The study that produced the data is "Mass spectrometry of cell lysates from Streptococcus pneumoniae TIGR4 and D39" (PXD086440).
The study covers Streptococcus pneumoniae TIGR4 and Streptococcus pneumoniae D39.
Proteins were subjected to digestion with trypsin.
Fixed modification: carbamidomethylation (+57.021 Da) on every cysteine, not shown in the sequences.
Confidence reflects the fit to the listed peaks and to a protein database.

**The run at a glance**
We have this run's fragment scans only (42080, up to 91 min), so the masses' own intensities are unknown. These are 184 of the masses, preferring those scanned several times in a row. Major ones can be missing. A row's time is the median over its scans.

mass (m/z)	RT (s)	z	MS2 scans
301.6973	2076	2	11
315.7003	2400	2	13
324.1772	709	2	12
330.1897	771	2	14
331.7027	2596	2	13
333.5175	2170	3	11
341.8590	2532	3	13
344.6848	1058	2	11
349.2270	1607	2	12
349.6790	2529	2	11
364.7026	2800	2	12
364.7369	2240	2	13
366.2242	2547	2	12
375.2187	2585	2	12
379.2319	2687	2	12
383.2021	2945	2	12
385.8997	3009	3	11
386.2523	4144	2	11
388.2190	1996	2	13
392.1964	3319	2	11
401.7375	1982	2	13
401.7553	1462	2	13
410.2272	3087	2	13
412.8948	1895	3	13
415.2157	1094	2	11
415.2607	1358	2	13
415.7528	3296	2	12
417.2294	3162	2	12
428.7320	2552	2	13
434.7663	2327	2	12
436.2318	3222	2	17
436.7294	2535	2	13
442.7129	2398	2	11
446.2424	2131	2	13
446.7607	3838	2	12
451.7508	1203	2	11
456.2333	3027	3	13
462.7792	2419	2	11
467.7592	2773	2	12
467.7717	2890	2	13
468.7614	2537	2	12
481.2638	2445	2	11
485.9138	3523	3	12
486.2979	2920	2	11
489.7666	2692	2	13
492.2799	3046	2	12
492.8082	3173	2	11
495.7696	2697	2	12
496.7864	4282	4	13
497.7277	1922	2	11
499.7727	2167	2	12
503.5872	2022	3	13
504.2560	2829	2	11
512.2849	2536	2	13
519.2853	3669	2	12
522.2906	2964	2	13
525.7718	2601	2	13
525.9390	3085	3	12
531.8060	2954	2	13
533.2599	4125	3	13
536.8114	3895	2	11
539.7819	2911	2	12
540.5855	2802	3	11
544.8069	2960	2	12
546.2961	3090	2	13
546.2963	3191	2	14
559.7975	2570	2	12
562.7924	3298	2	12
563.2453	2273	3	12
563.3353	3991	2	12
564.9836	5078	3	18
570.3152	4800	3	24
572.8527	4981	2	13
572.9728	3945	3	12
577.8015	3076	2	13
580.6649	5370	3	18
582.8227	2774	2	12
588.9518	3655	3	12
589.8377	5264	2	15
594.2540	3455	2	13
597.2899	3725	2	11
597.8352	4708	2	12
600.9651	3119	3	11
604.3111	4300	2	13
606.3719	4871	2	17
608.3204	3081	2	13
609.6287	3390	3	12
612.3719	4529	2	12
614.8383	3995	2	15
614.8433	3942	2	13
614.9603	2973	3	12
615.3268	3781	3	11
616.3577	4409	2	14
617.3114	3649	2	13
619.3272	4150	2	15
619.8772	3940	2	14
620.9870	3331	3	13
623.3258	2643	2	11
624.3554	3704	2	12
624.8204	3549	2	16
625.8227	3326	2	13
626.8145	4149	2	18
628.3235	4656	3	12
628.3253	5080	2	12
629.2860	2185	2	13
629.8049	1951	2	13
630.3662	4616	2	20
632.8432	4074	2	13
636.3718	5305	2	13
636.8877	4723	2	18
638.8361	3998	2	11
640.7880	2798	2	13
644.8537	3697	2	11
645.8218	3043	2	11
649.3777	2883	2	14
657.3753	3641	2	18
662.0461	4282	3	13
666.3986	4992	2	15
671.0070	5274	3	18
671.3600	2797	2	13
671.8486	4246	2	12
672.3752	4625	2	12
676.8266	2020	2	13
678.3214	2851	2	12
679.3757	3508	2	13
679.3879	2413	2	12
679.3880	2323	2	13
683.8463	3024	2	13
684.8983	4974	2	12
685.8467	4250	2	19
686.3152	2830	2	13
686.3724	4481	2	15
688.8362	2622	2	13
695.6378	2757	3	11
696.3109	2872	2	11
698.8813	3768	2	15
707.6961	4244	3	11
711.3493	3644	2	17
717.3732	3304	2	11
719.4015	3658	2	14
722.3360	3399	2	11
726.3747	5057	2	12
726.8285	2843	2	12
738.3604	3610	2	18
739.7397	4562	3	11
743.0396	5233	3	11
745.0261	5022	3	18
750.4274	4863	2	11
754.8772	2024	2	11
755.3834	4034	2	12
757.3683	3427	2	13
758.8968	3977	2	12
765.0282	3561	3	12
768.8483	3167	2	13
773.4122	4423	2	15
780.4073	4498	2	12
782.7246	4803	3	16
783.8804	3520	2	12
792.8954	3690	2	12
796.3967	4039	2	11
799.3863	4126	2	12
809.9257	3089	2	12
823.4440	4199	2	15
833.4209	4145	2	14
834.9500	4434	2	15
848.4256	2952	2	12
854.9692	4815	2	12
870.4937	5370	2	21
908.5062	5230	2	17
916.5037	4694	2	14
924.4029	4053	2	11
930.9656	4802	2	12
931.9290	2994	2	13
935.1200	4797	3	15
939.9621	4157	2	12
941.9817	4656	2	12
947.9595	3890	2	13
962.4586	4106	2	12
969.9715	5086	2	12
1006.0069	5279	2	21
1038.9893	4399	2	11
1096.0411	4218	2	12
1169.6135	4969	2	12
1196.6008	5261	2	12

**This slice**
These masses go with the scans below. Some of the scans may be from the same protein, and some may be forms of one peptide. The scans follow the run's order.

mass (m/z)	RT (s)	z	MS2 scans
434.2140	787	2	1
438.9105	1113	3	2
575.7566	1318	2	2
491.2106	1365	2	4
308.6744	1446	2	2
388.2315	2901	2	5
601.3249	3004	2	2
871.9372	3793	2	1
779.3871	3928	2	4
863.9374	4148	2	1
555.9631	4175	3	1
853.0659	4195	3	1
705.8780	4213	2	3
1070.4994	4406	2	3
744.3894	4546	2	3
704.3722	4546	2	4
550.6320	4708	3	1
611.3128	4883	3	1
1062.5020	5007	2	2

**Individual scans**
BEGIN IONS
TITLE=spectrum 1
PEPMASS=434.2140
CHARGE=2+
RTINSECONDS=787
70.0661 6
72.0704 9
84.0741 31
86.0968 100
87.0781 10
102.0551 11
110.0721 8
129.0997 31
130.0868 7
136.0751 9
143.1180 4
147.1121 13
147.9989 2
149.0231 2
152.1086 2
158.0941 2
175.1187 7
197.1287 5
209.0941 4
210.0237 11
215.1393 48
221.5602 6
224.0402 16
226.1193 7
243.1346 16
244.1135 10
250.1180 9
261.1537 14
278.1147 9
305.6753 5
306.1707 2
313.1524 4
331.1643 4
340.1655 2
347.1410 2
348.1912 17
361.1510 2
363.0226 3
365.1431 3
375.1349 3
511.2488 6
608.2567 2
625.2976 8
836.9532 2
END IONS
Shortlist:
#1 LENYSNK (confidence 0.99)
Marked peaks: imm. L/I = 86.0968, imm. E = 102.0551, y1-NH3 = 130.0868, imm. Y = 136.0751, y1 = 147.1121, a2 = 215.1393, b2 = 243.1346, internal-NY-CO = 250.1180, y2 = 261.1537, internal-NY = 278.1147, y5++ = 313.1524, y3-NH3 = 331.1643, y3 = 348.1912, y4 = 511.2488, y5-NH3 = 608.2567, y5 = 625.2976

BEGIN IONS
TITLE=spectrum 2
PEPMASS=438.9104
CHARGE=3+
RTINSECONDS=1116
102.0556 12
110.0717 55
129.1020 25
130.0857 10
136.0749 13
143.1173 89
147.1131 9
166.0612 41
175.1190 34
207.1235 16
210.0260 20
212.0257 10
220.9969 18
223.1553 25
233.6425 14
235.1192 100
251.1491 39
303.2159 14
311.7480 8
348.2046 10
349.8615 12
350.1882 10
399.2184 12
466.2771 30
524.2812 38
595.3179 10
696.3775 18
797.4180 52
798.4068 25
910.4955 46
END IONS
Shortlist:
#1 AVPHLTTEYKR (confidence 0.99)
Marked peaks: imm. E = 102.0556, imm. H = 110.0717, imm. Y = 136.0749, a2 = 143.1173, y1 = 175.1190, internal-PH-CO = 207.1235, internal-HL-CO = 223.1553, y3++ = 233.6425, internal-PH = 235.1192, internal-HL = 251.1491, y2 = 303.2159, internal-PHL = 348.2046, y6++ = 399.2184, y3 = 466.2771, y8++ = 524.2812, y4 = 595.3179, y5 = 696.3775, y6 = 797.4180, y7 = 910.4955

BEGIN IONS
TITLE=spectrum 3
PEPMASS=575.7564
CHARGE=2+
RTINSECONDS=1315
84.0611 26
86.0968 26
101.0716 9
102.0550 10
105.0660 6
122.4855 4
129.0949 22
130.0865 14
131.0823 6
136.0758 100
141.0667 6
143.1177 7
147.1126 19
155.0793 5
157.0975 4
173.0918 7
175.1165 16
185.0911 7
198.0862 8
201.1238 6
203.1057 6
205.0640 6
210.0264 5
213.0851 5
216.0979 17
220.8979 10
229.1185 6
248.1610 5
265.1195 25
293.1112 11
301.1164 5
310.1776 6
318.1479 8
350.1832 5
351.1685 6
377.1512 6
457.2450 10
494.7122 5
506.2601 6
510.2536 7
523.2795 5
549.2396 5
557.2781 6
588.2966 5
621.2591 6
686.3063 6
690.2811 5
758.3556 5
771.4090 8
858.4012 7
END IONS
Shortlist:
#1 YETANDFYK (confidence 0.99)
Marked peaks: imm. E = 102.0550, y1-NH3 = 130.0865, imm. Y = 136.0758, y1 = 147.1126, a2 = 265.1195, b2 = 293.1112, internal-AND = 301.1164, y2 = 310.1776, y3 = 457.2450, y5 = 686.3063, y7 = 858.4012

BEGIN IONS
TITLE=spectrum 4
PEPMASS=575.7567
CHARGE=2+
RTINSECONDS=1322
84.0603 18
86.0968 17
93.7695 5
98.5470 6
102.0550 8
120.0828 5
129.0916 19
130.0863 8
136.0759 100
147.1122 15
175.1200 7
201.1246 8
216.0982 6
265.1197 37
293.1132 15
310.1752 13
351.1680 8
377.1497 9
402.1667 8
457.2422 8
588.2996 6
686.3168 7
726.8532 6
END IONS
Same precursor as scan 3 and at about the same time. Shared peaks include that scan's b2, y1, y2, y3 and y5.
Shortlist:
#1 YETANDFYK (confidence 0.99)
Marked peaks: imm. E = 102.0550, imm. F = 120.0828, y1-NH3 = 130.0863, imm. Y = 136.0759, y1 = 147.1122, a2 = 265.1197, b2 = 293.1132, y2 = 310.1752, y3 = 457.2422, y5 = 686.3168

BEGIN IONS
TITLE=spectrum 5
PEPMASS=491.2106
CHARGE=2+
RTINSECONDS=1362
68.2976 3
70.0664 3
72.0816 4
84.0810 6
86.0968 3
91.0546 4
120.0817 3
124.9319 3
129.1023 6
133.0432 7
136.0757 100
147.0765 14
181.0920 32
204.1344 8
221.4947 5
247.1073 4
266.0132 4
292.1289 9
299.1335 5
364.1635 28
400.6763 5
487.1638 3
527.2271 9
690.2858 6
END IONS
Shortlist:
#1 YQYYCGK (confidence 0.99)
Marked peaks: imm. K-NH3 = 84.0810, y1-H2O = 129.1023, imm. C(cam) = 133.0432, imm. Y = 136.0757, y2 = 204.1344, b2 = 292.1289, y3 = 364.1635, internal-YYC = 487.1638, y4 = 527.2271, y5 = 690.2858

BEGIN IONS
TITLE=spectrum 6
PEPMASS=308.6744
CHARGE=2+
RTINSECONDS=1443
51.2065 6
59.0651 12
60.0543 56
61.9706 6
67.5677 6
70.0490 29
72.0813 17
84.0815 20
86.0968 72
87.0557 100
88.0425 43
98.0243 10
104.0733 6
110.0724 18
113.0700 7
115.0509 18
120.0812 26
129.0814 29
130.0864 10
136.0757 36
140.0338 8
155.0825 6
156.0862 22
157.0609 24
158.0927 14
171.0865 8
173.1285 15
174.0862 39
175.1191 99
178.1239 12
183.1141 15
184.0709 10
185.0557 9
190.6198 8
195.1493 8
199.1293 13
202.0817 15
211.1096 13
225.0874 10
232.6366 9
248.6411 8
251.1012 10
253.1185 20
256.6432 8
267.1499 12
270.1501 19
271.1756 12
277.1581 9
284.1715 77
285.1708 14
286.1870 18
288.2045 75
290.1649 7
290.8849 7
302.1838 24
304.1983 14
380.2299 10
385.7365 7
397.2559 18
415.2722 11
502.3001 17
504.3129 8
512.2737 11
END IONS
Shortlist: not identified

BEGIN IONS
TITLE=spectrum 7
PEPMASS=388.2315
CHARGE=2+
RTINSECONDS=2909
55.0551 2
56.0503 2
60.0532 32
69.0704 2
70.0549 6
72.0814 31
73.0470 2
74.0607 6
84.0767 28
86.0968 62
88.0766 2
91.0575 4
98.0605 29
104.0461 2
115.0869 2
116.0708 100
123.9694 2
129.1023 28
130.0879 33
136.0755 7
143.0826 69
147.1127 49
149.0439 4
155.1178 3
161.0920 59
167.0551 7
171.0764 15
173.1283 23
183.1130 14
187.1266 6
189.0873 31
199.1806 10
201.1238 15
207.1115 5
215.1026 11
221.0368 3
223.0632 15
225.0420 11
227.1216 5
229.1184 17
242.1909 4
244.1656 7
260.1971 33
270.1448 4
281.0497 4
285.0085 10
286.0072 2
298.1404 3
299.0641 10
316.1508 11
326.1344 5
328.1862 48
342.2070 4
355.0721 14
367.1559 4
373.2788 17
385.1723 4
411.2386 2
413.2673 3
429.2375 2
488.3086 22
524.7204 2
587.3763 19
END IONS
Shortlist:
#1 STVDLIK (confidence 0.90)
Marked peaks: imm. V = 72.0814, imm. T = 74.0607, imm. L/I = 86.0968, y1-H2O = 129.1023, y1-NH3 = 130.0879, y1 = 147.1127, a2 = 161.0920, b2-H2O = 171.0764, b2 = 189.0873, y2 = 260.1971, b3-H2O = 270.1448, internal-TVD-H2O = 298.1404, internal-TVD = 316.1508, internal-VDL = 328.1862, y3 = 373.2788, b4-H2O = 385.1723, internal-TVDL = 429.2375, y4 = 488.3086, y5 = 587.3763

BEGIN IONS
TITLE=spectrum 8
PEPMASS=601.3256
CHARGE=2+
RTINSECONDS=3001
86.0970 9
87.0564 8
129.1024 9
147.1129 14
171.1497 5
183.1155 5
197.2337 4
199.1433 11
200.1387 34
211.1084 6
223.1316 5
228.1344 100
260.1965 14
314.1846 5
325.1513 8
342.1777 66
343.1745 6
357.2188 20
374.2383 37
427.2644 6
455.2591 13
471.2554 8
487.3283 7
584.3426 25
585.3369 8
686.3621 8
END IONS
Shortlist: unknown

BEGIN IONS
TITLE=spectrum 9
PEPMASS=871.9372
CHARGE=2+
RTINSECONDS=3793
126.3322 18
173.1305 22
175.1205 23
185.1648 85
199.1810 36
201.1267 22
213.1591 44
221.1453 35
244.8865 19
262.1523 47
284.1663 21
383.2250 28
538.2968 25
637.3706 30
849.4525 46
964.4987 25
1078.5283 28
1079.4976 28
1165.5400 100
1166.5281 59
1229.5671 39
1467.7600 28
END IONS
Shortlist:
#1 LVTSLSNDEM(+15.99)VYISR (confidence 0.90)
Marked peaks: y1 = 175.1205, a2 = 185.1648, b2 = 213.1591, y2 = 262.1523, b4-H2O = 383.2250, y4 = 538.2968, y5 = 637.3706, y7-CH4SO = 849.4525, y9-CH4SO = 1078.5283, y10 = 1229.5671

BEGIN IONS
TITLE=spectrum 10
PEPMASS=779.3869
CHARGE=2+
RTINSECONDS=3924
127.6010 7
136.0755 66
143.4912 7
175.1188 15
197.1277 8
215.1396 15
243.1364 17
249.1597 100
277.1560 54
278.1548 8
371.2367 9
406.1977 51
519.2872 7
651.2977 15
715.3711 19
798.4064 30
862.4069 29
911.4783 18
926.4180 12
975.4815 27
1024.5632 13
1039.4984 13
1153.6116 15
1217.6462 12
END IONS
Shortlist:
#1 YIEIIM(+15.99)QTDM(+15.99)IR (confidence 0.90)
Marked peaks: imm. Y = 136.0755, y1 = 175.1188, internal-IE-CO = 215.1396, internal-IE = 243.1364, a2 = 249.1597, b2 = 277.1560, b3 = 406.1977, b4 = 519.2872, y7 = 926.4180, y8 = 1039.4984

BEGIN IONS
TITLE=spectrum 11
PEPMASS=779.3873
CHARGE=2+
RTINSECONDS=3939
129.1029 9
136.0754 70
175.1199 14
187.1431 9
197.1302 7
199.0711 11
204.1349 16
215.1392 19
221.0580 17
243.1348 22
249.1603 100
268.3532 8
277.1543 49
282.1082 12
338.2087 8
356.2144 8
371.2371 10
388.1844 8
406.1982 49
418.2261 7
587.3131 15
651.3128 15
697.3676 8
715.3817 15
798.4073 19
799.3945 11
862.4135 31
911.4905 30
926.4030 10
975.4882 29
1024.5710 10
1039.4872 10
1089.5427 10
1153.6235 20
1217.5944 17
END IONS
The same precursor as scan 10 and at about the same time. Shared peaks include that scan's b2, b3, y1, y7 and y8.
Shortlist:
#1 YIEIIM(+15.99)QTDM(+15.99)IR (confidence 0.99)
Marked peaks: imm. Y = 136.0754, y1 = 175.1199, internal-IE-CO = 215.1392, internal-IE = 243.1348, a2 = 249.1603, b2 = 277.1543, y3-CH4SO = 371.2371, b3-H2O = 388.1844, b3 = 406.1982, y5-CH4SO = 587.3131, y5 = 651.3128, y7-CH4SO = 862.4135, y7 = 926.4030, y8-CH4SO = 975.4882, y8 = 1039.4872

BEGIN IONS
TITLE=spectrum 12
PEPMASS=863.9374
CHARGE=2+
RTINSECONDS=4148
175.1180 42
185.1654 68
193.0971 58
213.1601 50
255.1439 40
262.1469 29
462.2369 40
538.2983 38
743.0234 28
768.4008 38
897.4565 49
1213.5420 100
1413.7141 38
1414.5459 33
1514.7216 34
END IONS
Compared with scan 9, this peptide measures about 16.00 Da lighter. The peaks in common include that scan's b2, y1, y2 and y4. Moved by the same mass: scan 9's y10 to 1213.5420.
Shortlist:
#1 LVTSLSNDEMVYISR (confidence 0.99)
Marked peaks: y1 = 175.1180, a2 = 185.1654, b2 = 213.1601, y2 = 262.1469, y4 = 538.2983, y6 = 768.4008, y7 = 897.4565, y10 = 1213.5420, y13 = 1514.7216

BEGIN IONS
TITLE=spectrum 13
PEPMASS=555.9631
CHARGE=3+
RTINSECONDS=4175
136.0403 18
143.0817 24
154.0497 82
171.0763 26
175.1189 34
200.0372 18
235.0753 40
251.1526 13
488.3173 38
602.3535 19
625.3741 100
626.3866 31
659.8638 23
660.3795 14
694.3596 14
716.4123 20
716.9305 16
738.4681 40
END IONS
Shortlist:
#1 SM(+15.99)LDLTNHIHSLLR (confidence 0.99)
Marked peaks: b2-CH4SO = 171.0763, y1 = 175.1189, b2 = 235.0753, internal-HI = 251.1526, y4 = 488.3173, y10++ = 602.3535, y5 = 625.3741, y11++ = 659.8638, y12++ = 716.4123, y6 = 738.4681

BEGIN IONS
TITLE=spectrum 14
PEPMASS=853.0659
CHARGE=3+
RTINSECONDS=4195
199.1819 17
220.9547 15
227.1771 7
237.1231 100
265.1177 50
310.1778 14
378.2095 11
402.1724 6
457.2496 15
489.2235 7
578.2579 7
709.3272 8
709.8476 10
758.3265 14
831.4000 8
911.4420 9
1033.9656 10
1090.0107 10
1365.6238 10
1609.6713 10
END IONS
Shortlist:
#1 TYLIEDEEVGTRYETANDFYK at M+1 (confidence 0.60)
#2 another sequence or form (confidence 0.40)
Marked peaks: internal-LI-CO = 199.1819, internal-LI = 227.1771, a2 = 237.1231, b2 = 265.1177, y2 = 310.1778, b3 = 378.2095, y3 = 457.2496, y15++ = 911.4420, y18++ = 1090.0107

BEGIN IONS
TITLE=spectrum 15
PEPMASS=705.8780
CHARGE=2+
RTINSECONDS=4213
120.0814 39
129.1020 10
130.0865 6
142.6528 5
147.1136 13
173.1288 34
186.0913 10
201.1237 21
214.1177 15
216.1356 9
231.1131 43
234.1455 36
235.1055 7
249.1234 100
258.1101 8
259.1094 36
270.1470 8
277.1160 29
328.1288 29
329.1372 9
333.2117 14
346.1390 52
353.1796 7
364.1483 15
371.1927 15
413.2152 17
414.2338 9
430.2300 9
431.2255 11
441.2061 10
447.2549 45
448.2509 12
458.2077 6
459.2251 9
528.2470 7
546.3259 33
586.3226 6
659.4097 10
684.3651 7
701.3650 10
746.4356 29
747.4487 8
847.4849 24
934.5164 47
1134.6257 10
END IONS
Shortlist:
#1 EFSLSTSIVNVSK (confidence 0.99)
Marked peaks: imm. F = 120.0814, y1-H2O = 129.1020, y1-NH3 = 130.0865, y1 = 147.1136, internal-SL-CO = 173.1288, internal-SL = 201.1237, internal-VN = 214.1177, y2-H2O = 216.1356, y2 = 234.1455, internal-FS = 235.1055, a2 = 249.1234, b2-H2O = 259.1094, b2 = 277.1160, y3 = 333.2117, b3-H2O = 346.1390, b3 = 364.1483, internal-SIVN = 414.2338, y4-NH3 = 430.2300, y4 = 447.2549, b4-H2O = 459.2251, y5 = 546.3259, y6 = 659.4097, y7 = 746.4356, y8 = 847.4849, y9 = 934.5164, y11 = 1134.6257

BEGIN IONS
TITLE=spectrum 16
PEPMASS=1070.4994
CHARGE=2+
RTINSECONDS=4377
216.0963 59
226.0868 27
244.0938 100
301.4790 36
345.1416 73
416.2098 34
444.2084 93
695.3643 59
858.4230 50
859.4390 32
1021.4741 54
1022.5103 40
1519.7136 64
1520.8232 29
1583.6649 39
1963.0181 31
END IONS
Shortlist:
#1 VTNEITNAM(+15.99)EYYNSSFLK (confidence 0.60)
#2 another sequence or form (confidence 0.40)
Marked peaks: internal-TNE = 345.1416, b4 = 444.2084, y6 = 695.3643, y7 = 858.4230, y13-CH4SO = 1519.7136

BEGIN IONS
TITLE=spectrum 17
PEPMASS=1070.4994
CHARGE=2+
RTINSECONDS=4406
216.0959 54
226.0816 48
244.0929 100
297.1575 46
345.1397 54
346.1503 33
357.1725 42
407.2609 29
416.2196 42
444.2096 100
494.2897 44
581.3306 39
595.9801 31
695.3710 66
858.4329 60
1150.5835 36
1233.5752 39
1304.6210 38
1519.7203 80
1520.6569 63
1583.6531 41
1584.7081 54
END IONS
Shortlist:
#1 VTNEITNAM(+15.99)EYYNSSFLK (confidence 0.90)
Marked peaks: b3-H2O = 297.1575, internal-TNE = 345.1397, y3 = 407.2609, b4 = 444.2096, y4 = 494.2897, y5 = 581.3306, y6 = 695.3710, y7 = 858.4329, y10-CH4SO = 1233.5752, y11-CH4SO = 1304.6210

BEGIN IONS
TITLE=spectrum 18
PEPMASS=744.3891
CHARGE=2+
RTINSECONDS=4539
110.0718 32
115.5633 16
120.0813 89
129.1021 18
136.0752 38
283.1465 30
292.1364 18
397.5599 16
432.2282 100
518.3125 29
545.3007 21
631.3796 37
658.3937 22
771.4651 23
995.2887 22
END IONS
Shortlist:
#1 FYDPGHLLLPGMK (confidence 0.90)
Marked peaks: imm. H = 110.0718, imm. F = 120.0813, y1-H2O = 129.1021, imm. Y = 136.0752, a2 = 283.1465, y4 = 432.2282, internal-PGHLL = 518.3125, y5 = 545.3007, y6 = 658.3937, y7 = 771.4651

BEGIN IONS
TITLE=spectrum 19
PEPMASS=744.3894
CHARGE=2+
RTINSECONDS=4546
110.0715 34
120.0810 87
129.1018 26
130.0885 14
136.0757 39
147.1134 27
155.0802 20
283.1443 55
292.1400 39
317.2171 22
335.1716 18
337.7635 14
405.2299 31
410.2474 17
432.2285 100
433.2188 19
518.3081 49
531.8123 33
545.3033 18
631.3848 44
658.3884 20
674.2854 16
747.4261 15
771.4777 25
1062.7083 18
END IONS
The same precursor as scan 18 and at about the same time. Shared peaks include scan 18's y4, y5, y6 and y7.
Shortlist:
#1 FYDPGHLLLPGMK (confidence 0.99)
Marked peaks: imm. H = 110.0715, imm. F = 120.0810, y1-H2O = 129.1018, y1-NH3 = 130.0885, imm. Y = 136.0757, y1 = 147.1134, internal-PG = 155.0802, a2 = 283.1443, internal-PGH = 292.1400, y3 = 335.1716, y4 = 432.2285, internal-PGHLL = 518.3081, y10++ = 531.8123, y5 = 545.3033, y6 = 658.3884, y7 = 771.4777

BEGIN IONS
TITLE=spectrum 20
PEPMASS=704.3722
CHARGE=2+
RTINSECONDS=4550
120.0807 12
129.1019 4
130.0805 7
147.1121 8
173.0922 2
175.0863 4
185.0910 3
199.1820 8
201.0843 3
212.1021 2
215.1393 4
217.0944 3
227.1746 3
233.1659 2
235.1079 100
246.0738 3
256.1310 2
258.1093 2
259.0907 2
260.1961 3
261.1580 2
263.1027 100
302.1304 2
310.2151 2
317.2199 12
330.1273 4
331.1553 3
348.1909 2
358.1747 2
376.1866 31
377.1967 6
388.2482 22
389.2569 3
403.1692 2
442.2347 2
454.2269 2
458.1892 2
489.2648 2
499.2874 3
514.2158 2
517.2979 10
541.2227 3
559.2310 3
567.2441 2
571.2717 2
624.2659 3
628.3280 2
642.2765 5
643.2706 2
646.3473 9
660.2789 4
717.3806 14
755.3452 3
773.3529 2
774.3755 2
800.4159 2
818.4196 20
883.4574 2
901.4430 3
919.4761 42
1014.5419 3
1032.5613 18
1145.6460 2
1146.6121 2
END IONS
Shortlist:
#1 DFLLTTAEEAGIK (confidence 0.99)
Marked peaks: imm. F = 120.0807, y1-H2O = 129.1019, y1 = 147.1121, internal-TA = 173.0922, internal-LL-CO = 199.1820, internal-LT = 215.1393, internal-LL = 227.1746, internal-FL-CO = 233.1659, a2 = 235.1079, internal-EAG = 258.1093, internal-EE = 259.0907, y2 = 260.1961, internal-FL = 261.1580, b2 = 263.1027, y3 = 317.2199, internal-AEE = 330.1273, a3 = 348.1909, b3-H2O = 358.1747, b3 = 376.1866, y4 = 388.2482, b4 = 489.2648, y5-H2O = 499.2874, y5 = 517.2979, y6-H2O = 628.3280, y6 = 646.3473, y7 = 717.3806, y8-H2O = 800.4159, y8 = 818.4196, y9 = 919.4761, y10-H2O = 1014.5419, y10 = 1032.5613, y11 = 1145.6460

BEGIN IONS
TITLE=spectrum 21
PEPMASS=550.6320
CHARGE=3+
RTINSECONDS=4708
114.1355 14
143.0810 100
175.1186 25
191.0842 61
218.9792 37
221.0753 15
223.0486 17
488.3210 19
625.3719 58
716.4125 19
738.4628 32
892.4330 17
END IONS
Relative to scan 13, the neutral mass is about 15.99 Da lighter. Recurring here: that scan's y1, y4, y5, y6 and y12++.
Shortlist:
#1 SMLDLTNHIHSLLR (confidence 0.90)
Marked peaks: y1 = 175.1186, a2 = 191.0842, y4 = 488.3210, y5 = 625.3719, y12++ = 716.4125, y6 = 738.4628

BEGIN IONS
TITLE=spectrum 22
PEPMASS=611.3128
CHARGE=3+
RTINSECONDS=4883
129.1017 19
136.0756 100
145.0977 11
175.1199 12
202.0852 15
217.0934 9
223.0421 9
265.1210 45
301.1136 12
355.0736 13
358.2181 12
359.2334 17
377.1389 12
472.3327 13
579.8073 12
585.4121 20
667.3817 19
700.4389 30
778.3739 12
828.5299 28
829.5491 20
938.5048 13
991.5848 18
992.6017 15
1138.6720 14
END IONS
Relative to scan 4, this peptide measures about 681.42 Da heavier. Moved by the same mass: that scan's y1 to 828.5299 (y7 here), y2 to 991.5848 (y8 here), y3 to 1138.6720 (y9 here).
Shortlist:
#1 YETANDFYKDLIAIR (confidence 0.99)
Marked peaks: imm. Y = 136.0756, y1 = 175.1199, a2 = 265.1210, internal-AND = 301.1136, y3 = 359.2334, y4 = 472.3327, y5 = 585.4121, y6 = 700.4389, y7 = 828.5299, y8 = 991.5848, y9 = 1138.6720

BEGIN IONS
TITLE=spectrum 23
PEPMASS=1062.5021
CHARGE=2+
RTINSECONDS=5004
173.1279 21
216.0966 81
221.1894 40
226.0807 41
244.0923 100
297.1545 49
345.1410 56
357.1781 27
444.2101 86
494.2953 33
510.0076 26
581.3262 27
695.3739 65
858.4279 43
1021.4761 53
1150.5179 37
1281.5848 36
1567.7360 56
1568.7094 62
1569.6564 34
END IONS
Against scan 17, this peptide measures about 15.99 Da lighter. Shared peaks include that scan's b4, y4, y5, y6 and y7.
Shortlist:
#1 VTNEITNAMEYYNSSFLK (confidence 0.90)
Marked peaks: a2 = 173.1279, internal-TN = 216.0966, internal-NE-H2O = 226.0807, internal-NE = 244.0923, b3-H2O = 297.1545, internal-TNE = 345.1410, internal-NEI = 357.1781, b4 = 444.2101, y4 = 494.2953, y5 = 581.3262, y6 = 695.3739, y7 = 858.4279, y10 = 1281.5848, y13 = 1567.7360

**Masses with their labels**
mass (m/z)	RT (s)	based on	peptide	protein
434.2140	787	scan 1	LENYSNK	ppc
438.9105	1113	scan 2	AVPHLTTEYKR	ppc
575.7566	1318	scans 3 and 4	YETANDFYK	ppc
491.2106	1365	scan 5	YQYYCGK	pepA
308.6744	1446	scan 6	unlabelled	-
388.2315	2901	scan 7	STVDLIK	pepA
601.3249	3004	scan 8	unlabelled	-
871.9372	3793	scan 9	LVTSLSNDEM(+15.99)VYISR	ppc
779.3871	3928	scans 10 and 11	YIEIIM(+15.99)QTDM(+15.99)IR	ppc
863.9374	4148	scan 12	LVTSLSNDEMVYISR	ppc
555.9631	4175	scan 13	SM(+15.99)LDLTNHIHSLLR	ppc
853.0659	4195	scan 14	TYLIEDEEVGTRYETANDFYK at M+1 (uncertain)	ppc, if the peptide is right
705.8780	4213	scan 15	EFSLSTSIVNVSK	ppc
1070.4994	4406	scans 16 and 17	VTNEITNAM(+15.99)EYYNSSFLK	ppc
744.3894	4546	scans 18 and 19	FYDPGHLLLPGMK	pepA
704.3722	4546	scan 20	DFLLTTAEEAGIK	pepA
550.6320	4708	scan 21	SMLDLTNHIHSLLR	ppc
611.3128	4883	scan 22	YETANDFYKDLIAIR	ppc
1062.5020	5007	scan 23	VTNEITNAMEYYNSSFLK	ppc

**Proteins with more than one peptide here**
- Scans 1, 2, 3, 4, 9, 10, 11, 12, 13, 15, 17, 21, 22 and 23: 9 peptides of Phosphoenolpyruvate carboxylase (ppc, Q97QX6). These scans cover residues 6-12, 60-74, 146-159, 181-192, 198-226, 287-299 and 348-362 of its 898 residues. Scans 14 and 16 may belong here too.
- Scans 5, 7, 18, 19 and 20: 4 peptides of Glutamyl aminopeptidase PepA (pepA, A0A0H2ZP50). These scans cover residues 258-290 and 346-352 of its 354 residues.